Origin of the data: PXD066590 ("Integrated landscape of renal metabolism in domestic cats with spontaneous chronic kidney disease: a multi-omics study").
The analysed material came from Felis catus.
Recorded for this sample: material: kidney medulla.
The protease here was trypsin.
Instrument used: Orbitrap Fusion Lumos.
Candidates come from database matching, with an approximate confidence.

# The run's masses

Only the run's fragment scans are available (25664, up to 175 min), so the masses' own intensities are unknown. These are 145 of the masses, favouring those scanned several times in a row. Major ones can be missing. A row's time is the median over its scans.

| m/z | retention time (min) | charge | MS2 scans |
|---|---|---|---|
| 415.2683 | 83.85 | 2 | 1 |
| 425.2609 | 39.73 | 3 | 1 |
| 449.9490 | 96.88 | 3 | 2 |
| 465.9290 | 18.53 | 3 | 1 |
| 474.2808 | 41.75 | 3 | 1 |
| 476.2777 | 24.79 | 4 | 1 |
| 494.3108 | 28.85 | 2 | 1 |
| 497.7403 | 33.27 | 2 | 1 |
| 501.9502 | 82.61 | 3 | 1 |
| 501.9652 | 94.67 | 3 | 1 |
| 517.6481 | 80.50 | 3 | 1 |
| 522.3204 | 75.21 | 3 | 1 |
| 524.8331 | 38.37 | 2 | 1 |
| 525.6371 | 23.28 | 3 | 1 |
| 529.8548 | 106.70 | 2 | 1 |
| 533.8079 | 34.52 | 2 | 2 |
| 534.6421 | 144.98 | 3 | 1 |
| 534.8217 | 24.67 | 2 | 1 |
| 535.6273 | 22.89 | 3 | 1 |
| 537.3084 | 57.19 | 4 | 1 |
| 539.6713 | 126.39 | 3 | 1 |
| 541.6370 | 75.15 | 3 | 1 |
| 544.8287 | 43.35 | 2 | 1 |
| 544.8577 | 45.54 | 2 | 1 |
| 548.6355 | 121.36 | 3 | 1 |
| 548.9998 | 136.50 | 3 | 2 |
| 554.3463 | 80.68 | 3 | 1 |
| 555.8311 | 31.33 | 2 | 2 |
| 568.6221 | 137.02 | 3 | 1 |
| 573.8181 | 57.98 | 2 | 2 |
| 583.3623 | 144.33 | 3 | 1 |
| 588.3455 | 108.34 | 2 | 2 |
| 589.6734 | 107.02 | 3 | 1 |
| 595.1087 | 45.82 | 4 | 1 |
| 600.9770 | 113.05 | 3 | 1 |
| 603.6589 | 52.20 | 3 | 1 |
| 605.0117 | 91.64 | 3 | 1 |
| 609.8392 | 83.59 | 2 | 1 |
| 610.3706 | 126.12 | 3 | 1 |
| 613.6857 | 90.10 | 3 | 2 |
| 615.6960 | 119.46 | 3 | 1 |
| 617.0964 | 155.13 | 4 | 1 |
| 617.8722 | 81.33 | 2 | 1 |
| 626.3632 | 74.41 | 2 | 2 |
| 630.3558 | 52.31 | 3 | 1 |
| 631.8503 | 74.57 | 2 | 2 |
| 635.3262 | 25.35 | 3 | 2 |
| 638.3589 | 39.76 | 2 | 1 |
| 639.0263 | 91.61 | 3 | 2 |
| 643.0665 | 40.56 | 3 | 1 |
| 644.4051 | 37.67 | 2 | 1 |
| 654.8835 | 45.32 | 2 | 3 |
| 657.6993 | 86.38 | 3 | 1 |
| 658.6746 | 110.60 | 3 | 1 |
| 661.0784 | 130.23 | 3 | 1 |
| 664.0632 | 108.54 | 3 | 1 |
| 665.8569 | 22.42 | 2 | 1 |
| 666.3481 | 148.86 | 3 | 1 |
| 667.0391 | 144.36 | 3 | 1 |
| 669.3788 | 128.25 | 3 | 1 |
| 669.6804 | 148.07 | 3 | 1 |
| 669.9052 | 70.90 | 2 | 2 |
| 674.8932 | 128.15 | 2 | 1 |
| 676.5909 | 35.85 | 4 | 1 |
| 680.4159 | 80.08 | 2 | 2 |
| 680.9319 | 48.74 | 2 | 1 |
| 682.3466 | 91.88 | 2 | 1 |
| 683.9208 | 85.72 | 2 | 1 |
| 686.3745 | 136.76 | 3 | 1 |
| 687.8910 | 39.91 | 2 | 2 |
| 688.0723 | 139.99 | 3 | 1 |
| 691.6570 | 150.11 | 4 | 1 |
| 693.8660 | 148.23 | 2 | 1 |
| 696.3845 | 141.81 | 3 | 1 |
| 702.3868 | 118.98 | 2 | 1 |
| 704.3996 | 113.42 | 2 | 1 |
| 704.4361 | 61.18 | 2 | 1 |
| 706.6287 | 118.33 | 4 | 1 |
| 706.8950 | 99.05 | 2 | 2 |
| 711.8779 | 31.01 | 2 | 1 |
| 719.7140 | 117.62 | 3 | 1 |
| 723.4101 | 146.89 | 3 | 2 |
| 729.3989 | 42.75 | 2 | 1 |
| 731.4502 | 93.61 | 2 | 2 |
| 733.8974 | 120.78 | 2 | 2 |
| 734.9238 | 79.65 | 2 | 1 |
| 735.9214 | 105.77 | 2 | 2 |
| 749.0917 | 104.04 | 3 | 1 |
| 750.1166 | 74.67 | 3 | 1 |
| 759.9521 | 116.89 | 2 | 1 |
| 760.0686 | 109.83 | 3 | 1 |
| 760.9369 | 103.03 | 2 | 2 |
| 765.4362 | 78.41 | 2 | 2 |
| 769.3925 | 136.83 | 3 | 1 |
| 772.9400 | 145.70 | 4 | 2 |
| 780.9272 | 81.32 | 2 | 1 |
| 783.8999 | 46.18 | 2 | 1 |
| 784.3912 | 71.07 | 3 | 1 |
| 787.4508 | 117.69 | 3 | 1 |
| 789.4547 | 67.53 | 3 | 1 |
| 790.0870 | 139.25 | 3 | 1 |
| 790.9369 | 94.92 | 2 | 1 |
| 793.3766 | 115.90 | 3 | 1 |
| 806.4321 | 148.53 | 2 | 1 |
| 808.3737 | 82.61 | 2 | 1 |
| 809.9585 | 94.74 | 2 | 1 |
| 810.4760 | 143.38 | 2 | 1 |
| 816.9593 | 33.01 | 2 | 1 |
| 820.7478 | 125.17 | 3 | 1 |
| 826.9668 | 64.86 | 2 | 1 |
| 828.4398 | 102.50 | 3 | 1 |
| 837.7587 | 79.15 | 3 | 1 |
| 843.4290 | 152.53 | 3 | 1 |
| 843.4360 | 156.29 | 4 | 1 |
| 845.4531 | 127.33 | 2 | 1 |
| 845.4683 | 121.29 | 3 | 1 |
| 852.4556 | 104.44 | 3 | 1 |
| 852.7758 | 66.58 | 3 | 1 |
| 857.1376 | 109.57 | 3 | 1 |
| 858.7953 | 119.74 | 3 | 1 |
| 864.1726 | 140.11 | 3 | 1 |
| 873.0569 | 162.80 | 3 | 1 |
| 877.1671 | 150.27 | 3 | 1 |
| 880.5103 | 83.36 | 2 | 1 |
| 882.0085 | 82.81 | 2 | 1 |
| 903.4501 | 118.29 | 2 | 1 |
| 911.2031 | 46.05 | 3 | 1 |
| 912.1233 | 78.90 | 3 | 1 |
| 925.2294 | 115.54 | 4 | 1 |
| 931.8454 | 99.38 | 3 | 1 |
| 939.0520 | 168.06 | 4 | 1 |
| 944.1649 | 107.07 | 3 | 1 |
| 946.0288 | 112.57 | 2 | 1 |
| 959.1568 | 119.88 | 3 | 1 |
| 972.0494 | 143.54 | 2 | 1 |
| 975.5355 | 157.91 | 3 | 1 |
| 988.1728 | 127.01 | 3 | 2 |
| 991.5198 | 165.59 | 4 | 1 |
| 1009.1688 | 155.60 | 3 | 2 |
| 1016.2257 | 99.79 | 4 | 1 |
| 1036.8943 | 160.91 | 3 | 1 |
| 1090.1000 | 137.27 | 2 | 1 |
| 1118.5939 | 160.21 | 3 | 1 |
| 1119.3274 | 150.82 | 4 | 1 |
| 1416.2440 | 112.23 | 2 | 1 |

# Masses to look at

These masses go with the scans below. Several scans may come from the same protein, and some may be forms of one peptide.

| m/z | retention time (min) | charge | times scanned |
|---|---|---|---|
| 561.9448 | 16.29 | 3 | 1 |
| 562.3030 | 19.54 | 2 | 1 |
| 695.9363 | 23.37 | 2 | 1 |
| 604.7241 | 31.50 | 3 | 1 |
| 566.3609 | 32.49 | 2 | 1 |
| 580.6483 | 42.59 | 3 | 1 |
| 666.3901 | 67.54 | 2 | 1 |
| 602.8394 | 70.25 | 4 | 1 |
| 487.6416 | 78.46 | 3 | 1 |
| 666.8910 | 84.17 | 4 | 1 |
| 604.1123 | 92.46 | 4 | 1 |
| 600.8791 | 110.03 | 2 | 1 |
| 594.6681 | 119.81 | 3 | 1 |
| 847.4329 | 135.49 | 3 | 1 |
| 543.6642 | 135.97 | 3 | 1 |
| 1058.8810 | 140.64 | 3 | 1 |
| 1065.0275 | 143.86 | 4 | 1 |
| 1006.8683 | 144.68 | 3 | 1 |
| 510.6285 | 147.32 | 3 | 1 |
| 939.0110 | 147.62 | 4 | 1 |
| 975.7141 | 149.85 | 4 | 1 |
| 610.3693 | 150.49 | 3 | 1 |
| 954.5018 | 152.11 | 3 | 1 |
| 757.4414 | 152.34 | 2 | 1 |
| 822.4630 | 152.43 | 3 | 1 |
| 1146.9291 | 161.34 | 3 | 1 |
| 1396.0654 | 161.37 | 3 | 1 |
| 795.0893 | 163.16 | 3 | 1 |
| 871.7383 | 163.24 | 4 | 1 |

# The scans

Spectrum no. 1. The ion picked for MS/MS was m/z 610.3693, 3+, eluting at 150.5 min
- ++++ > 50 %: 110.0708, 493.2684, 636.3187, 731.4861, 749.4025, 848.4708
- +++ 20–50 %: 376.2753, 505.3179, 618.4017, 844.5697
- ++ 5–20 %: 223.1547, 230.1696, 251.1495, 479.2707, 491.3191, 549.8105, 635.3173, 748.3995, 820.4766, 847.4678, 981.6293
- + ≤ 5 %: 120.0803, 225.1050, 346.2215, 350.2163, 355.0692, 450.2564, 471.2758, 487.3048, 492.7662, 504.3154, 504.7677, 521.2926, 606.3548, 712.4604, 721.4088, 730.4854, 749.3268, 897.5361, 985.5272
Marked peaks:
376.2753 → y1
505.3179 → y2
618.4017 → y3
731.4861 → y4
844.5697 → y5
981.6293 → y6
491.3191 → y6²⁺
450.2564 → b2
521.2926 → b3
636.3187 → b4
749.4025 → b5
848.4708 → b6
985.5272 → b7
493.2684 → b7²⁺
549.8105 → b8²⁺
606.3548 → b9²⁺
487.3048 → y2-H2O
721.4088 → a5
820.4766 → a6
223.1547 → HL-CO internal
251.1495 → HL internal
350.2163 → IVH internal
110.0708 → Imm-H
230.1696 → tag ion
Candidate sequences:
- [TMT6plex]-GYADIVHLLLEK[TMT6plex], probability 99%
Source protein: Osteoclast-stimulating factor 1 (OSTF1, A0ABI7YQL7)

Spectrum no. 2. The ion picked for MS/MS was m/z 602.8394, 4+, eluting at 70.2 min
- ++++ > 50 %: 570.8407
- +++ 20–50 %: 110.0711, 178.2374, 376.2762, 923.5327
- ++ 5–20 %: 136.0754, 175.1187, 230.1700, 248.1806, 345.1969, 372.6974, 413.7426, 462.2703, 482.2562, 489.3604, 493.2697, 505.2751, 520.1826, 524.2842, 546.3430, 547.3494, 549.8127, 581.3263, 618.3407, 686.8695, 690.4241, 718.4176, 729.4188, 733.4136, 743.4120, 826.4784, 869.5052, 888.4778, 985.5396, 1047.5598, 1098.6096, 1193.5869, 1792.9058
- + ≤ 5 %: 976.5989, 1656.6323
Marked peaks:
175.1187 → y1
729.4188 → y6
826.4784 → y7
413.7426 → y7²⁺
923.5327 → y8
462.2703 → y8²⁺
345.1969 → b1
482.2562 → b2
581.3263 → b3
372.6974 → b4²⁺
985.5396 → b6
493.2697 → b6²⁺
1098.6096 → b7
549.8127 → b7²⁺
618.3407 → b8²⁺
686.8695 → b9²⁺
743.4120 → b10²⁺
110.0711 → Imm-H
136.0754 → Imm-Y
230.1700 → tag ion
Candidate sequences:
- [TMT6plex]-DHVYLQLHHLPPEQLAIR, probability 99%
Source protein: Succinate dehydrogenase [ubiquinone] flavoprotein subunit, mitochondrial (SDHA, A0ABI7VTC6)

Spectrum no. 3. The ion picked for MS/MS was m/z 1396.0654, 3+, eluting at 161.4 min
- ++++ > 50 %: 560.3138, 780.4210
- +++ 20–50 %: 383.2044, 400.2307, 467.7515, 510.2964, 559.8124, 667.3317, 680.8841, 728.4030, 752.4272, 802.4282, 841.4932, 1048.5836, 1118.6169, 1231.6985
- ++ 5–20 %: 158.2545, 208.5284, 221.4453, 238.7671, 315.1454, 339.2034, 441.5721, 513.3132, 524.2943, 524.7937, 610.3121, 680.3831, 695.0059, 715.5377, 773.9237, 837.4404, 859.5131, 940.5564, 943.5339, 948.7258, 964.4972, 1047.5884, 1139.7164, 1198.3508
Marked peaks:
400.2307 → y3
513.3132 → y4
728.4030 → y7
841.4932 → y8
940.5564 → y9
610.3121 → b3
667.3317 → b4
780.4210 → b5
467.7515 → b7²⁺
1047.5884 → b8
524.2943 → b8²⁺
1118.6169 → b9
559.8124 → b9²⁺
1231.6985 → b10
680.3831 → b11²⁺
383.2044 → y3-NH3
964.4972 → b17-NH3²⁺
752.4272 → a5
315.1454 → QW internal
339.2034 → LPQ internal
524.7937 → b8²⁺ iso1
560.3138 → b9²⁺ iso1
1048.5836 → b8 iso1
Candidate sequences:
- [TMT6plex]-QHDGLPGLAIQWGAVGDVGIVLESMGSN[Deamidated]DVVIGGTLPQR, probability 50%
- [TMT6plex]-QHDGLPGLAIQ[Deamidated]WGAVGDVGIVLESMGSNDVVIGGTLPQR, probability 20%
- [TMT6plex]-QHDGLPGLAIQWGAVGDVGIVLESMGSNDVVIGGTLPQR picked at isotope +1, probability 5%
Source protein: Fatty acid synthase (FASN, A0ABI7YDG3), if the peptide is right

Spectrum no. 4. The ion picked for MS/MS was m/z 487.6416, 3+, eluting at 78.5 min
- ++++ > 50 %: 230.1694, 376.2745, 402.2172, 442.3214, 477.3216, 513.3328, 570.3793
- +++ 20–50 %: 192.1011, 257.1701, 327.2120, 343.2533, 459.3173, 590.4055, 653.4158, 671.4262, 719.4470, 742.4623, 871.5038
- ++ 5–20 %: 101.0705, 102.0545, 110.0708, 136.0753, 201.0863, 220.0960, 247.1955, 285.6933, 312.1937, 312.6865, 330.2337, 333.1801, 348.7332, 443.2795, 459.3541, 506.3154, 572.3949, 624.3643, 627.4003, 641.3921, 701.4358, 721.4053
Marked peaks:
376.2745 → y1
477.3216 → y2
590.4055 → y3
719.4470 → y4
343.2533 → b1
442.3214 → b2
570.3793 → b3
671.4262 → b4
742.4623 → b5
871.5038 → b6
572.3949 → y3-H2O
701.4358 → y4-H2O
653.4158 → b4-H2O
201.0863 → AE internal
101.0705 → Imm-Q
102.0545 → Imm-E
230.1694 → tag ion
Candidate sequences:
- [TMT6plex]-LVQTAELTK[TMT6plex], probability 99%
Source protein: Glia maturation factor (GMFB, A0ABI7WLN9)

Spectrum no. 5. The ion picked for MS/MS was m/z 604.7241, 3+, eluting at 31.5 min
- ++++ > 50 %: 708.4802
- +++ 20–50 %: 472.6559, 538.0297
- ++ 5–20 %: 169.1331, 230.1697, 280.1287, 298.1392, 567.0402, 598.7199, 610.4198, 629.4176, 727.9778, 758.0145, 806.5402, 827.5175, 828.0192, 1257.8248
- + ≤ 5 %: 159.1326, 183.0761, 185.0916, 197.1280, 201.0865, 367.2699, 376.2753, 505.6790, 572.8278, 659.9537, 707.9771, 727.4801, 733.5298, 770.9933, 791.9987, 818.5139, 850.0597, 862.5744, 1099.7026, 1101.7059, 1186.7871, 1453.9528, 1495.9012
Marked peaks:
376.2753 → y1
733.5298 → y2
367.2699 → y2²⁺
862.5744 → y3
610.4198 → y4²⁺
659.9537 → y5²⁺
708.4802 → y6²⁺
758.0145 → y7²⁺
505.6790 → y7³⁺
806.5402 → y8²⁺
538.0297 → y8³⁺
850.0597 → y9²⁺
567.0402 → y9³⁺
201.0865 → b2
298.1392 → b3
183.0761 → b2-H2O
280.1287 → b3-H2O
598.7199 → p-H2O³⁺
169.1331 → PV-CO internal
185.0916 → SP internal
197.1280 → PV internal
230.1697 → tag ion
Candidate sequences:
- [Acetyl]-ASPVPVK[TMT6plex]EK[TMT6plex]K[TMT6plex], probability 99%
Source protein: ATP synthase F(0) complex subunit f, mitochondrial (ATP5MF, A0ABI7WET9)

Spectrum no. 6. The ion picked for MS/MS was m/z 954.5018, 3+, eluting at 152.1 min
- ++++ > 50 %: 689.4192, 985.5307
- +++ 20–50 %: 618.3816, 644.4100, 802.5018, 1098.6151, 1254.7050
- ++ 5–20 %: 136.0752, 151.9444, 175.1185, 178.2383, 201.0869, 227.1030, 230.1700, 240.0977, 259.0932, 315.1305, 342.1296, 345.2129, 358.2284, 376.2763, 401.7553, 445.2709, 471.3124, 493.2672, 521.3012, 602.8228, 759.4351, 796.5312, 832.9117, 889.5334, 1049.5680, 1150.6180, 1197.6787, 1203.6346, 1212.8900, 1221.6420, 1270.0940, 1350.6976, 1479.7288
Marked peaks:
175.1185 → y1
644.4100 → y6
759.4351 → y7
985.5307 → y9
493.2672 → y9²⁺
1098.6151 → y10
1197.6787 → y11
1254.7050 → y12
358.2284 → b1
471.3124 → b2
618.3816 → b3
689.4192 → b4
802.5018 → b5
889.5334 → b6
1049.5680 → b7
1150.6180 → b8
1221.6420 → b9
1350.6976 → b10
1479.7288 → b11
1203.6346 → b9-H2O
201.0869 → AE internal
227.1030 → PE internal
259.0932 → EE internal
315.1305 → EQG internal
342.1296 → PED internal
230.1700 → tag ion
Candidate sequences:
- [TMT6plex]-QLFALSC[Carbamidomethyl]TAEEQGVLPEDLSGVIR, probability 99%
Source protein: Guanine nucleotide-binding protein G(i) subunit alpha-2 (GNAI2, A0ABI8ARD0)

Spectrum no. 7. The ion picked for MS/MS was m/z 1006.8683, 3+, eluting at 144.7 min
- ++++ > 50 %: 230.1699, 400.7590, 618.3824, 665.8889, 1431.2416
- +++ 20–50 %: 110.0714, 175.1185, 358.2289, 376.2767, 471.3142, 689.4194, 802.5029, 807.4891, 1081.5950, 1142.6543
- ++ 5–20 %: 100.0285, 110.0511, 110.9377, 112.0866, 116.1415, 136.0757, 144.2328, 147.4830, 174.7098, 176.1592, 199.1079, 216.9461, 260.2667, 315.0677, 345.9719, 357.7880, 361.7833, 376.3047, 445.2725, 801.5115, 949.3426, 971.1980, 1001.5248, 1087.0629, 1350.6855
Marked peaks:
175.1185 → y1
400.7590 → y7²⁺
358.2289 → b1
471.3142 → b2
618.3824 → b3
689.4194 → b4
802.5029 → b5
1350.6855 → b10
112.0866 → Imm-R-NH3
230.1699 → tag ion
Candidate sequences:
- [TMT6plex]-QLFALSC[Carbamidomethyl]TAEEQGVLPEDLSGVIRR picked at isotope +1, probability 90%
Source protein: Guanine nucleotide-binding protein G(i) subunit alpha-2 (GNAI2, A0ABI8ARD0)

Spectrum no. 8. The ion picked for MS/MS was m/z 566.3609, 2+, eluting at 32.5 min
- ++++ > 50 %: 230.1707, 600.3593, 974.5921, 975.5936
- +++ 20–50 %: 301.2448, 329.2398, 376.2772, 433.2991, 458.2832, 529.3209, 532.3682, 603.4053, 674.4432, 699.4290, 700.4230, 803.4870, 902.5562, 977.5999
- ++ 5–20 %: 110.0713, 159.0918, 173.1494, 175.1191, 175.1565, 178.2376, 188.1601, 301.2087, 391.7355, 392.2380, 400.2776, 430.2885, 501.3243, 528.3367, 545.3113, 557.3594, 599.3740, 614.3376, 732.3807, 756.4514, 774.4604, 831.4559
Marked peaks:
376.2772 → y1
433.2991 → y2
532.3682 → y3
603.4053 → y4
674.4432 → y5
803.4870 → y6
329.2398 → b1
458.2832 → b2
529.3209 → b3
600.3593 → b4
699.4290 → b5
756.4514 → b6
301.2448 → a1
430.2885 → a2
501.3243 → a3
557.3594 → p-H2O²⁺
230.1707 → tag ion
Candidate sequences:
- [TMT6plex]-VEAAVGK[TMT6plex], probability 99%
Source protein: glutathione transferase (A0ABI7ZEY2)

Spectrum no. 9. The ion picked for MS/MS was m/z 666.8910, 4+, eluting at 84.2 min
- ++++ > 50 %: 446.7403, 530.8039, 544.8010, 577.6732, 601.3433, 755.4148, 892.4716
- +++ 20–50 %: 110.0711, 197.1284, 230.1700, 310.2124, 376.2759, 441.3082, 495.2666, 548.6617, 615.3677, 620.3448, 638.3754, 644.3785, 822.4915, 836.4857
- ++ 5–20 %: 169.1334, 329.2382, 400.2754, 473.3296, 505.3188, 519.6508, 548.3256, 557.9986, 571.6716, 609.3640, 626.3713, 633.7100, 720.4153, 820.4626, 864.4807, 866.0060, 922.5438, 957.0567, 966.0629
Marked peaks:
376.2759 → y1
505.3188 → y2
620.3448 → y3
820.4626 → y5
519.6508 → b7³⁺
822.4915 → b8²⁺
548.6617 → b8³⁺
866.0060 → b9²⁺
577.6732 → b9³⁺
922.5438 → b10²⁺
615.3677 → b10³⁺
966.0629 → b11²⁺
644.3785 → b11³⁺
720.4153 → b13³⁺
957.0567 → b11-H2O²⁺
230.1700 → tag ion
Candidate sequences:
- [TMT6plex]-EK[TMT6plex]EK[TMT6plex]APWSSLSIDEK[TMT6plex] picked at isotope +1, probability 99%
Source protein: Cytochrome c oxidase subunit 4 (COX4I1, A0ABI7WGZ5)

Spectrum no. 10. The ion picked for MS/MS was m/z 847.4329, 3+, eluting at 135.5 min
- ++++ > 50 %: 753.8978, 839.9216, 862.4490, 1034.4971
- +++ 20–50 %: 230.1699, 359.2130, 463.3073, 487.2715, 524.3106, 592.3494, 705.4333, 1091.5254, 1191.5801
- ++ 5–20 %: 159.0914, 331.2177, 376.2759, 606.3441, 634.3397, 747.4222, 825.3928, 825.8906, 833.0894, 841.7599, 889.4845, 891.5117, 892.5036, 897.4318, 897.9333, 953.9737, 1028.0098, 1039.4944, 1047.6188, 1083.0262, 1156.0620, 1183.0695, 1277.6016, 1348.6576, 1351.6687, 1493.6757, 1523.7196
Marked peaks:
376.2759 → y1
463.3073 → y2
592.3494 → y3
705.4333 → y4
891.5117 → y5
1047.6188 → y6
524.3106 → y6²⁺
753.8978 → y10²⁺
839.9216 → y12²⁺
897.4318 → y13²⁺
953.9737 → y14²⁺
359.2130 → b1
487.2715 → b2
634.3397 → b3
747.4222 → b4
862.4490 → b5
1034.4971 → b7
1091.5254 → b8
1277.6016 → b9
1493.6757 → b11
825.3928 → b12²⁺
1039.4944 → b15²⁺
331.2177 → a1
606.3441 → a3
841.7599 → p-NH3³⁺
159.0914 → Imm-W
230.1699 → tag ion
825.8906 → b12²⁺ iso1
897.9333 → y13²⁺ iso1
Candidate sequences:
- [TMT6plex]-EQFLDGDGWTDRWIESK[TMT6plex], probability 99%
Source protein: Calreticulin (CALR, A0ABI8ARZ6)

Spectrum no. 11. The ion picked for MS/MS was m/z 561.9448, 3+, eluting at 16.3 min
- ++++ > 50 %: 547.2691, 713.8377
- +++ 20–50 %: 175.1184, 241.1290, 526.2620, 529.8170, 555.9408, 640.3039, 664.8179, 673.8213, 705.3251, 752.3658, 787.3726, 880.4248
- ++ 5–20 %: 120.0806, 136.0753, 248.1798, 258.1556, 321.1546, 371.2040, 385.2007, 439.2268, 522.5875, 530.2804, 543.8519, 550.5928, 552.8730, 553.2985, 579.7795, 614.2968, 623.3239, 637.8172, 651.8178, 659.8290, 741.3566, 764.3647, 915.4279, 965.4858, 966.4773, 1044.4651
Marked peaks:
175.1184 → y1
439.2268 → y3
526.2620 → y4
640.3039 → y5
787.3726 → y6
915.4279 → y7
1044.4651 → y8
713.8377 → y11²⁺
258.1556 → b2
385.2007 → b6²⁺
579.7795 → b9²⁺
673.8213 → b11²⁺
321.1546 → y2-NH3
705.3251 → y11-NH3²⁺
241.1290 → b2-NH3
623.3239 → b5-NH3
752.3658 → b6-NH3
880.4248 → b7-NH3
614.2968 → b10-H2O²⁺
664.8179 → b11-H2O²⁺
555.9408 → p-H2O³⁺
120.0806 → Imm-F
136.0753 → Imm-Y
Candidate sequences:
- TRPREEQFNSTYR, probability 99%
Source protein: Ig-like domain-containing protein (A0ABI7Y2L6)

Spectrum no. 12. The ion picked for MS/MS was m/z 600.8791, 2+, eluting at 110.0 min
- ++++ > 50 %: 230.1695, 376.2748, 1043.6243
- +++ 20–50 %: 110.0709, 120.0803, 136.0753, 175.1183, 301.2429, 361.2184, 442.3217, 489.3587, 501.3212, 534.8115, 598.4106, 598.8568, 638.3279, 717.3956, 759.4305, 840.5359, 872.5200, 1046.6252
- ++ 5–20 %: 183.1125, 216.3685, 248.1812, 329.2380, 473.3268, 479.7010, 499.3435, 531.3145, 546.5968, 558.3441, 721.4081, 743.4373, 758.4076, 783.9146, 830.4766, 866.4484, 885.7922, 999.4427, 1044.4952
Marked peaks:
175.1183 → y1
361.2184 → y3
759.4305 → y7
872.5200 → y8
329.2380 → b1
442.3217 → b2
499.3435 → b3
598.4106 → b4
840.5359 → b6
301.2429 → a1
230.1695 → tag ion
Candidate sequences:
- [TMT6plex]-VLGVLEVSR, probability 99%
Source protein: PPM-type phosphatase domain-containing protein (ILKAP, A0ABI7WYL4)

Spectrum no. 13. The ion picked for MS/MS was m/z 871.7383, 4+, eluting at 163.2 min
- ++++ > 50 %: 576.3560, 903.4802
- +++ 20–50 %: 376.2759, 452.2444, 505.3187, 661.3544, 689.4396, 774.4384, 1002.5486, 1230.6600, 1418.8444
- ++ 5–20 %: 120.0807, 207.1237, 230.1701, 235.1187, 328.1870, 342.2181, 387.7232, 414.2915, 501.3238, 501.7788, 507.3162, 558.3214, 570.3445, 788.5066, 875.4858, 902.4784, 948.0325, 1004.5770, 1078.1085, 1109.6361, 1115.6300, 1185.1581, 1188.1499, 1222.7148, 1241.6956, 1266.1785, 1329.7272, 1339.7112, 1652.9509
Marked peaks:
376.2759 → y1
505.3187 → y2
576.3560 → y3
689.4396 → y4
788.5066 → y5
1109.6361 → y8
1222.7148 → y9
1418.8444 → y11
1652.9509 → y13
948.0325 → y15²⁺
1004.5770 → y16²⁺
1078.1085 → y17²⁺
1185.1581 → y19²⁺
1241.6956 → y20²⁺
414.2915 → b2
501.3238 → b3
661.3544 → b4
774.4384 → b5
903.4802 → b6
1002.5486 → b7
1115.6300 → b8
1230.6600 → b9
1329.7272 → b10
1188.1499 → b19²⁺
1266.1785 → b21-H2O²⁺
1339.7112 → b22-H2O²⁺
875.4858 → a6
207.1237 → PH-CO internal
235.1187 → PH internal
328.1870 → VLD internal
120.0807 → Imm-F
230.1701 → tag ion
Candidate sequences:
- [TMT6plex]-IASC[Carbamidomethyl]LEVLDVFLNQPHPVLSSFVLAEK[TMT6plex], probability 99%
Source protein: Fatty acid synthase (FASN, A0ABI7YDG3)

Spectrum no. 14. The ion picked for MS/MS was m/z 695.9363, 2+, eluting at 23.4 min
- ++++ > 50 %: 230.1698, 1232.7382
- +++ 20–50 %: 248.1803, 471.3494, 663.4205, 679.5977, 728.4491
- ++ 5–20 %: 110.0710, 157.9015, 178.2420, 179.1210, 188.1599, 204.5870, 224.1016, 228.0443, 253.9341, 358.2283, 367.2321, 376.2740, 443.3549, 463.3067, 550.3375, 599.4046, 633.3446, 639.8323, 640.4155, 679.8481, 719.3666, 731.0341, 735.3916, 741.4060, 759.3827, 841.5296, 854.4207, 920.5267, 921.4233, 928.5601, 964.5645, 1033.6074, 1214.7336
Marked peaks:
376.2740 → y1
463.3067 → y2
550.3375 → y3
663.4205 → y4
920.5267 → y6
1033.6074 → y7
471.3494 → b2
599.4046 → b3
728.4491 → b4
841.5296 → b5
928.5601 → b6
443.3549 → a2
230.1698 → tag ion
Candidate sequences:
- K[TMT6plex]LQELSSK[TMT6plex], probability 80%
- [TMT6plex]-KLQELSSK[TMT6plex], probability 15%
These differ only in where the modification sits.
Source protein: Fatty acid synthase (FASN, A0ABI7YDG3)

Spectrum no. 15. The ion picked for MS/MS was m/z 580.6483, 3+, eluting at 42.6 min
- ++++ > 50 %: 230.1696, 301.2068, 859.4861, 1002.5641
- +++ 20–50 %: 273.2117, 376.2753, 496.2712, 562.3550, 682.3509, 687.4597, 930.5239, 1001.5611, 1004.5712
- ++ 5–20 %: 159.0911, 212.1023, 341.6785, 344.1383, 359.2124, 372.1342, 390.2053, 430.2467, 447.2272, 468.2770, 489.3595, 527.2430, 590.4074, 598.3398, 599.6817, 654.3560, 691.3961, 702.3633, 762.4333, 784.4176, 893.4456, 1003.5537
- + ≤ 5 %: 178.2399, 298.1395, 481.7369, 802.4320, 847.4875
Marked peaks:
376.2753 → y1
489.3595 → y2
590.4074 → y3
687.4597 → y4
847.4875 → y5
359.2124 → b1
496.2712 → b2
682.3509 → b3
341.6785 → b3²⁺
390.2053 → b4²⁺
893.4456 → b5
447.2272 → b5²⁺
527.2430 → b6²⁺
468.2770 → a2
654.3560 → a3
372.1342 → PNC[Carbamidomethyl] internal
159.0911 → Imm-W
230.1696 → tag ion
Candidate sequences:
- [TMT6plex]-EHWPNC[Carbamidomethyl]PTIK[TMT6plex], probability 99%
Source protein: Cathepsin B (CTSB, A0ABI7WT34)

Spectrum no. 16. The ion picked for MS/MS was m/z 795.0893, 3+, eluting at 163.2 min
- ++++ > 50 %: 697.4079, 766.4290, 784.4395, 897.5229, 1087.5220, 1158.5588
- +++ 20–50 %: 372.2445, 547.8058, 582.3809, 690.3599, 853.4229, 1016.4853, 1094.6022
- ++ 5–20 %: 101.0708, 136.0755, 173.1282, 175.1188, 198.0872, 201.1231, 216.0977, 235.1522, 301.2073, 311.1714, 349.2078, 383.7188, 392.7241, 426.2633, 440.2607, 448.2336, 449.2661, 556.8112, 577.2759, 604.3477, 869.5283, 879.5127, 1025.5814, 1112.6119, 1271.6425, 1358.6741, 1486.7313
Marked peaks:
175.1188 → y1
448.2336 → y3
577.2759 → y4
690.3599 → y5
853.4229 → y6
1016.4853 → y7
1087.5220 → y8
1158.5588 → y9
1271.6425 → y10
1358.6741 → y11
1486.7313 → y12
301.2073 → b1
372.2445 → b2
582.3809 → b4
697.4079 → b5
784.4395 → b6
897.5229 → b7
1025.5814 → b8
1112.6119 → b9
766.4290 → b6-H2O
879.5127 → b7-H2O
1094.6022 → b9-H2O
869.5283 → a7
173.1282 → SI-CO internal
198.0872 → QS-H2O internal
201.1231 → SI internal
216.0977 → QS internal
101.0708 → Imm-Q
136.0755 → Imm-Y
Candidate sequences:
- [TMT6plex]-AAPLDSIQSLAAYYIEC[Carbamidomethyl]IR, probability 99%
Source protein: Fatty acid synthase (FASN, A0ABI7YDG3)

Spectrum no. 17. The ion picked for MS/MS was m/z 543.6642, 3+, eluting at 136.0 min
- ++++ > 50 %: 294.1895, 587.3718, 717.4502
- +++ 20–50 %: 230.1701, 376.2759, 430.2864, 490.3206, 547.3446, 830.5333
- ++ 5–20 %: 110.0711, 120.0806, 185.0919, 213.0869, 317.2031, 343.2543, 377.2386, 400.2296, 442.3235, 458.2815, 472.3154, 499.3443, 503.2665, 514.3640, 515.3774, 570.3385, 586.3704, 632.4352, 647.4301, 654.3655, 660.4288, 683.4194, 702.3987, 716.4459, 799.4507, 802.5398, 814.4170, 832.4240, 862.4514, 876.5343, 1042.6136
Marked peaks:
376.2759 → y1
587.3718 → y3
294.1895 → y3²⁺
702.3987 → y4
799.4507 → y5
400.2296 → y5²⁺
570.3385 → y9²⁺
377.2386 → b1
490.3206 → b2
547.3446 → b3
660.4288 → b4
717.4502 → b5
830.5333 → b6
1042.6136 → b8
472.3154 → b2-H2O
632.4352 → a4
802.5398 → a6
185.0919 → PD-CO internal
213.0869 → PD internal
120.0806 → Imm-F
230.1701 → tag ion
Candidate sequences:
- [TMT6plex]-FIGIGLPDPNK[TMT6plex], probability 99%
Source protein: Dihydropyrimidine dehydrogenase [NADP(+)] (DPYD, A0ABI7YEE6)

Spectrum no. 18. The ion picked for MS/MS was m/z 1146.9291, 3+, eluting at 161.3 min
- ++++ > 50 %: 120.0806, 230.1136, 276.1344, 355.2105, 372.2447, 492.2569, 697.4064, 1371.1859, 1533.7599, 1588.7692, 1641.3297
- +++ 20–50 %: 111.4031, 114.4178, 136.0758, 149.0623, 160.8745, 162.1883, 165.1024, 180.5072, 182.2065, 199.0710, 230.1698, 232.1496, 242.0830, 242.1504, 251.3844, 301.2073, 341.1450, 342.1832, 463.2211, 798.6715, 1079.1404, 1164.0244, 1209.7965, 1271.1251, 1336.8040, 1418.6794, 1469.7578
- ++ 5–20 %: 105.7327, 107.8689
Marked peaks:
492.2569 → y4
1271.1251 → y21²⁺
1371.1859 → y23²⁺
1533.7599 → y26²⁺
301.2073 → b1
372.2447 → b2
697.4064 → b5
136.0758 → Imm-Y
230.1698 → tag ion
Candidate sequences:
- [TMT6plex]-AAPLDSIQSLAAYYIEC[Carbamidomethyl]IRQVQPEGPYR picked at isotope +1, probability 60%
Source protein: Fatty acid synthase (FASN, A0ABI7YDG3), if the peptide is right

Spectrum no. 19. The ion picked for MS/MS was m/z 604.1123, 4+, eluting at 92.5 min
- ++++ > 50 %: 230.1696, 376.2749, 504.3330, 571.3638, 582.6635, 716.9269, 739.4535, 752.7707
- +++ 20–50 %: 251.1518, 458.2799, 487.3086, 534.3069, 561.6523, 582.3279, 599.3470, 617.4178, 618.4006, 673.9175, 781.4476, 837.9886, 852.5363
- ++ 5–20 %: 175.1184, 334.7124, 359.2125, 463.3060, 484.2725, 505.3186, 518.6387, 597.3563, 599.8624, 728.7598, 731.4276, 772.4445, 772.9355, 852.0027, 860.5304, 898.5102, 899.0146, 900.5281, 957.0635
Marked peaks:
376.2749 → y1
505.3186 → y2
618.4006 → y3
860.5304 → y5
673.9175 → y7²⁺
731.4276 → y8²⁺
852.0027 → y11²⁺
900.5281 → y12²⁺
957.0635 → y13²⁺
251.1518 → b2²⁺
534.3069 → b8²⁺
518.6387 → b10³⁺
561.6523 → b11³⁺
898.5102 → b12²⁺
599.3470 → b12³⁺
487.3086 → y2-H2O
484.2725 → b2-NH3
597.3563 → b3-NH3
230.1696 → tag ion
899.0146 → b12²⁺ iso1
Candidate sequences:
- [TMT6plex]-RDLPGALDEK[TMT6plex]ELIEK[TMT6plex], probability 99%
Source protein: a variant or close relative of ADP-ribosylation factor-like protein 8B (ARL8B, A0ABI7W4C8)

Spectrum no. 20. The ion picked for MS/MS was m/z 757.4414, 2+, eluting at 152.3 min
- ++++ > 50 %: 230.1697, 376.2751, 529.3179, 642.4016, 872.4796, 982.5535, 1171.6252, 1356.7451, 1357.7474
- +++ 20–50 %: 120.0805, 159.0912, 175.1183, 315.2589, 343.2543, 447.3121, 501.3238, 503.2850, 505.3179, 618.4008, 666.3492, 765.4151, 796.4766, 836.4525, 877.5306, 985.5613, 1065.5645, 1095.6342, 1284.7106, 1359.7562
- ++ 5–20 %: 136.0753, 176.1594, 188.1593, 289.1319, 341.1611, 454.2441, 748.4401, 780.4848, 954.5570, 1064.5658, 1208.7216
Marked peaks:
175.1183 → y1
872.4796 → y7
985.5613 → y8
1171.6252 → y10
343.2543 → b1
529.3179 → b3
642.4016 → b4
796.4766 → b6
982.5535 → b7
1095.6342 → b8
1208.7216 → b9
289.1319 → y2-NH3
315.2589 → a1
501.3238 → a3
954.5570 → a7
748.4401 → p-H2O²⁺
341.1611 → PGW internal
454.2441 → LPGW internal
159.0912 → Imm-W
230.1697 → tag ion
Candidate sequences:
- [TMT6plex]-LGELPGWILMR, probability 99%
Source protein: ATP synthase F(0) complex subunit f, mitochondrial (ATP5MF, A0ABI7WET9)

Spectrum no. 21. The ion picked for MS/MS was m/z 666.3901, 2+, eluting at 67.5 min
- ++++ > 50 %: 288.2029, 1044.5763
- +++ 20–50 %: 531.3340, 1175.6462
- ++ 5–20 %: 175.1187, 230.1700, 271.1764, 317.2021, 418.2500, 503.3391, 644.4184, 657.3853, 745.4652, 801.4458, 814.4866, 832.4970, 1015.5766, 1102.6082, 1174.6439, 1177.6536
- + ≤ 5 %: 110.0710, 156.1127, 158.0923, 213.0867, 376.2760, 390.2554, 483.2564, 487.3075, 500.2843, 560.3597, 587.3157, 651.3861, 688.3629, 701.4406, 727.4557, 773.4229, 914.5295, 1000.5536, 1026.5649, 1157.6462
Marked peaks:
175.1187 → y1
288.2029 → y2
531.3340 → y4
644.4184 → y5
1015.5766 → y8
317.2021 → b1
688.3629 → b4
801.4458 → b5
1044.5763 → b7
158.0923 → y1-NH3
271.1764 → y2-NH3
1026.5649 → b7-H2O
657.3853 → p-H2O²⁺
110.0710 → Imm-H
230.1700 → tag ion
Candidate sequences:
- [TMT6plex]-SSHFLRSLR, probability 50%
Source protein: Exocyst complex component 3 like 4 (EXOC3L4, A0ABI7X174), if the peptide is right

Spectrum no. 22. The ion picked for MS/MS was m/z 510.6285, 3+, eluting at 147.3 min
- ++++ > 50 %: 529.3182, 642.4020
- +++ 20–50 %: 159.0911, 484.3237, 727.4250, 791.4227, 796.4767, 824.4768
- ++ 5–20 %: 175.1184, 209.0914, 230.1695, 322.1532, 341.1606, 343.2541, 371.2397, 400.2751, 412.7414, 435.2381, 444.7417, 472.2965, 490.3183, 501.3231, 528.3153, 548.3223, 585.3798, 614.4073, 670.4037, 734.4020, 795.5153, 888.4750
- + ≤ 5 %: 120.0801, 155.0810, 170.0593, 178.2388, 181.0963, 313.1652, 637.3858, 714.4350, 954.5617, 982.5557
Compared with scan 20, the neutral mass is about 16.00 Da heavier. Shared peaks include scan 20's b1, b3, b4, b6, b7 and y1. Shifted by that mass: that scan's y7 to 888.4750.
Marked peaks:
175.1184 → y1
322.1532 → y2
435.2381 → y3
548.3223 → y4
734.4020 → y5
791.4227 → y6
888.4750 → y7
444.7417 → y7²⁺
343.2541 → b1
400.2751 → b2
529.3182 → b3
642.4020 → b4
796.4767 → b6
982.5557 → b7
371.2397 → y3-CH4SO
484.3237 → y4-CH4SO
670.4037 → y5-CH4SO
727.4250 → y6-CH4SO
824.4768 → y7-CH4SO
412.7414 → y7-CH4SO²⁺
501.3231 → a3
614.4073 → a4
954.5617 → a7
155.0810 → PG internal
341.1606 → PGW internal
159.0911 → Imm-W
230.1695 → tag ion
Candidate sequences:
- [TMT6plex]-LGELPGWILM[Oxidation]R, probability 99%
Source protein: ATP synthase F(0) complex subunit f, mitochondrial (ATP5MF, A0ABI7WET9)

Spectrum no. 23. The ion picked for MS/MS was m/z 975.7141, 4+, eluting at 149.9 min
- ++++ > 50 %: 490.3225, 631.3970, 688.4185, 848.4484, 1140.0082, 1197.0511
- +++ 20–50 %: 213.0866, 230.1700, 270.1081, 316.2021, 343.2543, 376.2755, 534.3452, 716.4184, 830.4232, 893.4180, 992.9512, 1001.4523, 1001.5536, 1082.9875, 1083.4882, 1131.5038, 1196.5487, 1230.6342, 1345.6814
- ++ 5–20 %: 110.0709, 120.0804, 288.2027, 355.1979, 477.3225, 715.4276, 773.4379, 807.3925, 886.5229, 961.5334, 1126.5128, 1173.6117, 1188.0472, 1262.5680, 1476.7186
Marked peaks:
376.2755 → y1
477.3225 → y2
534.3452 → y3
631.3970 → y4
316.2021 → y4²⁺
688.4185 → y5
848.4484 → y6
961.5334 → y7
1173.6117 → y9
343.2543 → b1
490.3225 → b2
716.4184 → b4
773.4379 → b5
886.5229 → b6
1001.5536 → b7
1345.6814 → b10
1476.7186 → b11
807.3925 → b12²⁺
893.4180 → b14²⁺
1001.4523 → b16²⁺
1082.9875 → b17²⁺
1140.0082 → b18²⁺
1196.5487 → b19²⁺
992.9512 → b16-NH3²⁺
1131.5038 → b18-NH3²⁺
1188.0472 → b19-NH3²⁺
213.0866 → PD internal
270.1081 → GPD internal
110.0709 → Imm-H
120.0804 → Imm-F
230.1700 → tag ion
1083.4882 → b17²⁺ iso1
1197.0511 → b19²⁺ iso1
Candidate sequences:
- [TMT6plex]-LFPEGLDQTDMHGDSEYNIMFGPDIC[Carbamidomethyl]GPGTK[TMT6plex], probability 99%
Source protein: Calreticulin (CALR, A0ABI8ARZ6)

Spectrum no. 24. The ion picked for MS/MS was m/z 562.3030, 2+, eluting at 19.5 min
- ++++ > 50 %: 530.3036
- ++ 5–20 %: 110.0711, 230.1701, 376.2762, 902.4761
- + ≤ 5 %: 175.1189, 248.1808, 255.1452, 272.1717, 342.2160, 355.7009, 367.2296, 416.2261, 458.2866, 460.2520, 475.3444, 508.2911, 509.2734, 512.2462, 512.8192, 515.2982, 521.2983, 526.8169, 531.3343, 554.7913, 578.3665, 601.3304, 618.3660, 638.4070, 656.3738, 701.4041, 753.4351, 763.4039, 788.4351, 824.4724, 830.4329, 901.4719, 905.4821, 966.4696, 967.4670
Marked peaks:
175.1189 → y1
272.1717 → y2
531.3343 → b3
618.3660 → b4
255.1452 → y2-NH3
701.4041 → b5-CH4SO
788.4351 → b6-CH4SO
530.3036 → p-CH4SO²⁺
230.1701 → tag ion
Candidate sequences:
- [TMT6plex]-STLSM[Oxidation]SPR, probability 90%
Source protein: Protein phosphatase 1 regulatory subunit 1A (PPP1R1A, A0ABI8A379)

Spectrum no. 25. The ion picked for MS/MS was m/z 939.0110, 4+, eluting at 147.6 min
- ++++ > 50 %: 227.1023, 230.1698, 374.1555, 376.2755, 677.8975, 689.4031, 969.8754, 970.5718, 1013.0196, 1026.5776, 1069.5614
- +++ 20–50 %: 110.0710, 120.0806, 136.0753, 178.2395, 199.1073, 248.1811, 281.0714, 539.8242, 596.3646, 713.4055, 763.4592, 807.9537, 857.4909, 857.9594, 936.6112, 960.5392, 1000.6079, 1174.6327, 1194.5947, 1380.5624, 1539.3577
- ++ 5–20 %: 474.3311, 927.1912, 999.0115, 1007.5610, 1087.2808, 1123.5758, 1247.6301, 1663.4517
Marked peaks:
376.2755 → y1
689.4031 → y4
970.5718 → y7
807.9537 → y13²⁺
857.9594 → b13²⁺
1013.0196 → b15²⁺
1069.5614 → b16²⁺
1174.6327 → b18²⁺
110.0710 → Imm-H
120.0806 → Imm-F
136.0753 → Imm-Y
230.1698 → tag ion
Candidate sequences:
- [TMT6plex]-LLEQC[Carbamidomethyl]LRDEASGLYFLPLPEHAPAIPTDK[TMT6plex] picked at isotope +1, probability 90%
Source protein: Epiplakin 1 (EPPK1, A0ABI7VST6)

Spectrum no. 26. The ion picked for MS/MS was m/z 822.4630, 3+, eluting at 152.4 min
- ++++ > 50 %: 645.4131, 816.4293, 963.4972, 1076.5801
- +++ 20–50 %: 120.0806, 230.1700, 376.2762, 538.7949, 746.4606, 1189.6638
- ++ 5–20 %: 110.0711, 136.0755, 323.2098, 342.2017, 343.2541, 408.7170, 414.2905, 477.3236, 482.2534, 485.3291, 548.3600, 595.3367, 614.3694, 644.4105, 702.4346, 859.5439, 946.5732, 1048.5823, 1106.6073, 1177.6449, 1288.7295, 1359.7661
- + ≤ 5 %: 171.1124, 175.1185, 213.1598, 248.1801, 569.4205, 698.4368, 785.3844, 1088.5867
Marked peaks:
376.2762 → y1
477.3236 → y2
548.3600 → y3
645.4131 → y4
323.2098 → y4²⁺
746.4606 → y5
859.5439 → y6
946.5732 → y7
1106.6073 → y8
1177.6449 → y9
343.2541 → b1
414.2905 → b2
485.3291 → b3
614.3694 → b4
816.4293 → b6
963.4972 → b7
1076.5801 → b8
1189.6638 → b9
1288.7295 → b10
1359.7661 → b11
1088.5867 → y8-H2O
1048.5823 → a8
171.1124 → VA internal
213.1598 → IV internal
120.0806 → Imm-F
230.1700 → tag ion
Candidate sequences:
- [TMT6plex]-LAAESDFIIVAC[Carbamidomethyl]SLTPATK[TMT6plex], probability 99%
Source protein: Glyoxylate and hydroxypyruvate reductase (GRHPR, A0ABI7WNE2)

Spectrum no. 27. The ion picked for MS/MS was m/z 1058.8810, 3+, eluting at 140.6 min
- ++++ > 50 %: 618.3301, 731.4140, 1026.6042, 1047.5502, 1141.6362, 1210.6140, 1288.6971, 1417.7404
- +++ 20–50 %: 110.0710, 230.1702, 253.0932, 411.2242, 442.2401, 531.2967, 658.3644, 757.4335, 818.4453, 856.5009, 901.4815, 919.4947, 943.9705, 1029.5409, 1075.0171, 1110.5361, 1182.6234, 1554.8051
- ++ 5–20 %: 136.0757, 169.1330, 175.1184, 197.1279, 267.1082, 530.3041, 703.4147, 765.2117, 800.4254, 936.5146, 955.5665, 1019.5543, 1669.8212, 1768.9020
Marked peaks:
175.1184 → y1
530.3041 → y6
658.3644 → y8
757.4335 → y9
856.5009 → y10
955.5665 → y11
1026.6042 → y12
1141.6362 → y13
1288.6971 → y14
1417.7404 → y15
1554.8051 → y16
1669.8212 → y17
1768.9020 → y18
531.2967 → b3
618.3301 → b4
731.4140 → b5
818.4453 → b6
919.4947 → b7
1047.5502 → b8
1210.6140 → b9
943.9705 → b15²⁺
1075.0171 → b17²⁺
1110.5361 → b18²⁺
901.4815 → b7-H2O
1029.5409 → b8-H2O
703.4147 → a5
1019.5543 → a8
1182.6234 → a9
169.1330 → PV-CO internal
197.1279 → PV internal
253.0932 → DH internal
267.1082 → HE internal
411.2242 → PVVD internal
110.0710 → Imm-H
136.0757 → Imm-Y
230.1702 → tag ion
Candidate sequences:
- [TMT6plex]-VSDSISTQYPVVDHEFDAVVVGAGGAGLR, probability 99%
Source protein: Succinate dehydrogenase [ubiquinone] flavoprotein subunit, mitochondrial (SDHA, A0ABI7VTC6)

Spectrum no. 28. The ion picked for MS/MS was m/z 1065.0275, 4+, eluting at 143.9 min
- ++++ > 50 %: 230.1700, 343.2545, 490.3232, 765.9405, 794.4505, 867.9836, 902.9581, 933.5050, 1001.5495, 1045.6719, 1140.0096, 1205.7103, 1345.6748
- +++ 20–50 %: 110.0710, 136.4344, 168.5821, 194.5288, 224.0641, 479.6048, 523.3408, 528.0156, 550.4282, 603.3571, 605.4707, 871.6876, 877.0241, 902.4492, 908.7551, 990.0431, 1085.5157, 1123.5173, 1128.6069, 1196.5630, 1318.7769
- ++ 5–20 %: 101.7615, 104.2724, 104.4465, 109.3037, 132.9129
Relative to scan 23, the neutral mass is about 357.25 Da heavier. Recurring here: that scan's b1, b2, b7, b10, b18²⁺ and b19²⁺. Shifted by that mass: scan 23's y5 to 1045.6719 (y6 here), y6 to 1205.7103 (y7 here).
Marked peaks:
1045.6719 → y6
523.3408 → y6²⁺
1205.7103 → y7
603.3571 → y7²⁺
765.9405 → y10²⁺
794.4505 → y11²⁺
867.9836 → y12²⁺
933.5050 → y13²⁺
990.0431 → y14²⁺
1128.6069 → y16²⁺
343.2545 → b1
490.3232 → b2
1001.5495 → b7
1345.6748 → b10
1140.0096 → b18²⁺
1196.5630 → b19²⁺
110.0710 → Imm-H
230.1700 → tag ion
Candidate sequences:
- [TMT6plex]-LFPEGLDQTDMHGDSEYNIMFGPDIC[Carbamidomethyl]GPGTK[TMT6plex]K[TMT6plex], probability 90%
Source protein: Calreticulin (CALR, A0ABI8ARZ6)

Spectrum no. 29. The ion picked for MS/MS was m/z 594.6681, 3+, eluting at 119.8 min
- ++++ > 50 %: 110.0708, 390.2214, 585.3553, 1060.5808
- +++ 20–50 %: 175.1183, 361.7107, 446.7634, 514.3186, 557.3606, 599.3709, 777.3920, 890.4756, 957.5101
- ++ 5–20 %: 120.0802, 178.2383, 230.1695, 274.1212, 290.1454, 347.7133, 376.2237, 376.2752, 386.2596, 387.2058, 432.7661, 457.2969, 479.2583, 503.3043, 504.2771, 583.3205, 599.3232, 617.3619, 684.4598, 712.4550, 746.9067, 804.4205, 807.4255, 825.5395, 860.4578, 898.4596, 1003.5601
Marked peaks:
175.1183 → y1
290.1454 → y2
504.2771 → y4
617.3619 → y5
777.3920 → y6
890.4756 → y7
1003.5601 → y8
1060.5808 → y9
599.3232 → y10²⁺
386.2596 → b2
457.2969 → b3
514.3186 → b4
585.3553 → b5
361.7107 → b6²⁺
390.2214 → b7²⁺
446.7634 → b8²⁺
503.3043 → b9²⁺
583.3205 → b10²⁺
557.3606 → a5
274.1212 → LC[Carbamidomethyl] internal
387.2058 → LLC[Carbamidomethyl] internal
110.0708 → Imm-H
230.1695 → tag ion
Candidate sequences:
- [TMT6plex]-GVAGAHGLLC[Carbamidomethyl]LLTDR, probability 99%
Source protein: Glyoxylate and hydroxypyruvate reductase (GRHPR, A0ABI7WNE2)

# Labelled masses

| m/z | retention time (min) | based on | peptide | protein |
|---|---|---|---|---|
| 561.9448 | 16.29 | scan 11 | TRPREEQFNSTYR | Ig-like domain-containing protein (A0ABI7Y2L6) |
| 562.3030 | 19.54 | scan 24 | [TMT6plex]-STLSM[Oxidation]SPR | PPP1R1A |
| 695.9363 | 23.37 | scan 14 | K[TMT6plex]LQELSSK[TMT6plex] (site uncertain) | FASN |
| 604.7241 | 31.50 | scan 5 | [Acetyl]-ASPVPVK[TMT6plex]EK[TMT6plex]K[TMT6plex] | ATP5MF |
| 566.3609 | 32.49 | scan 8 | [TMT6plex]-VEAAVGK[TMT6plex] | glutathione transferase (A0ABI7ZEY2) |
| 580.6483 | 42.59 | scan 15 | [TMT6plex]-EHWPNC[Carbamidomethyl]PTIK[TMT6plex] | CTSB |
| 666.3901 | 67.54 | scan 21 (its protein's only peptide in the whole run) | [TMT6plex]-SSHFLRSLR (only a guess) | EXOC3L4, if the peptide is right (rests on one peptide) |
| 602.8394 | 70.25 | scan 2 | [TMT6plex]-DHVYLQLHHLPPEQLAIR | SDHA |
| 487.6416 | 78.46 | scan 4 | [TMT6plex]-LVQTAELTK[TMT6plex] | GMFB |
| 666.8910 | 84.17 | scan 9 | [TMT6plex]-EK[TMT6plex]EK[TMT6plex]APWSSLSIDEK[TMT6plex] picked at isotope +1 | COX4I1 |
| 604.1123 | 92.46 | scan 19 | [TMT6plex]-RDLPGALDEK[TMT6plex]ELIEK[TMT6plex] | a variant or close relative of ARL8B |
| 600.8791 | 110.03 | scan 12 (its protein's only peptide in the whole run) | [TMT6plex]-VLGVLEVSR | ILKAP (rests on one peptide) |
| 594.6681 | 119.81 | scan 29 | [TMT6plex]-GVAGAHGLLC[Carbamidomethyl]LLTDR | GRHPR |
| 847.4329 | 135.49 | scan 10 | [TMT6plex]-EQFLDGDGWTDRWIESK[TMT6plex] | CALR |
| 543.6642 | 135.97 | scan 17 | [TMT6plex]-FIGIGLPDPNK[TMT6plex] | DPYD |
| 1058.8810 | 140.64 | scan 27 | [TMT6plex]-VSDSISTQYPVVDHEFDAVVVGAGGAGLR | SDHA |
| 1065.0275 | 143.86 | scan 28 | [TMT6plex]-LFPEGLDQTDMHGDSEYNIMFGPDIC[Carbamidomethyl]GPGTK[TMT6plex]K[TMT6plex] | CALR |
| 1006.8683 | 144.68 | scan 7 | [TMT6plex]-QLFALSC[Carbamidomethyl]TAEEQGVLPEDLSGVIRR picked at isotope +1 | GNAI2 |
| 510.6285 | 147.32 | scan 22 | [TMT6plex]-LGELPGWILM[Oxidation]R | ATP5MF |
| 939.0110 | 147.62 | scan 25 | [TMT6plex]-LLEQC[Carbamidomethyl]LRDEASGLYFLPLPEHAPAIPTDK[TMT6plex] picked at isotope +1 | EPPK1 |
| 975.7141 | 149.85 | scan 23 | [TMT6plex]-LFPEGLDQTDMHGDSEYNIMFGPDIC[Carbamidomethyl]GPGTK[TMT6plex] | CALR |
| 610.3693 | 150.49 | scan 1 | [TMT6plex]-GYADIVHLLLEK[TMT6plex] | OSTF1 |
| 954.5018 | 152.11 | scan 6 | [TMT6plex]-QLFALSC[Carbamidomethyl]TAEEQGVLPEDLSGVIR | GNAI2 |
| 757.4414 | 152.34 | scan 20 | [TMT6plex]-LGELPGWILMR | ATP5MF |
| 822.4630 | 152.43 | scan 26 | [TMT6plex]-LAAESDFIIVAC[Carbamidomethyl]SLTPATK[TMT6plex] | GRHPR |
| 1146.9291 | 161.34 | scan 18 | [TMT6plex]-AAPLDSIQSLAAYYIEC[Carbamidomethyl]IRQVQPEGPYR picked at isotope +1 (uncertain) | FASN, if the peptide is right |
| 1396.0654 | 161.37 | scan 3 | [TMT6plex]-QHDGLPGLAIQWGAVGDVGIVLESMGSN[Deamidated]DVVIGGTLPQR (uncertain) | FASN, if the peptide is right |
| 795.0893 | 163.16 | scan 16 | [TMT6plex]-AAPLDSIQSLAAYYIEC[Carbamidomethyl]IR | FASN |
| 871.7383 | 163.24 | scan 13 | [TMT6plex]-IASC[Carbamidomethyl]LEVLDVFLNQPHPVLSSFVLAEK[TMT6plex] | FASN |

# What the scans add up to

- Scans 2 and 27: 2 peptides of Succinate dehydrogenase [ubiquinone] flavoprotein subunit, mitochondrial (SDHA, A0ABI7VTC6). These scans cover residues 59-87 and 374-391 of its 676 residues.
- Scans 5, 20 and 22: 2 peptides of ATP synthase F(0) complex subunit f, mitochondrial (ATP5MF, A0ABI7WET9). These scans cover residues 50-59 and 65-75 of its 136 residues.
- Scans 6 and 7: 2 peptides of Guanine nucleotide-binding protein G(i) subunit alpha-2 (GNAI2, A0ABI8ARD0). These scans cover residues 187-211 of its 436 residues.
- Scans 10, 23 and 28: 3 peptides of Calreticulin (CALR, A0ABI8ARZ6). These scans cover residues 25-41 and 112-143 of its 417 residues.
- Scans 13, 14 and 16: 3 peptides of Fatty acid synthase (FASN, A0ABI7YDG3). These scans cover residues 2243-2269, 2342-2349 and 2432-2450 of its 2668 residues. Scans 3 and 18 may belong here too.
- Scans 26 and 29: 2 peptides of Glyoxylate and hydroxypyruvate reductase (GRHPR, A0ABI7WNE2). These scans cover residues 146-160 and 303-321 of its 426 residues.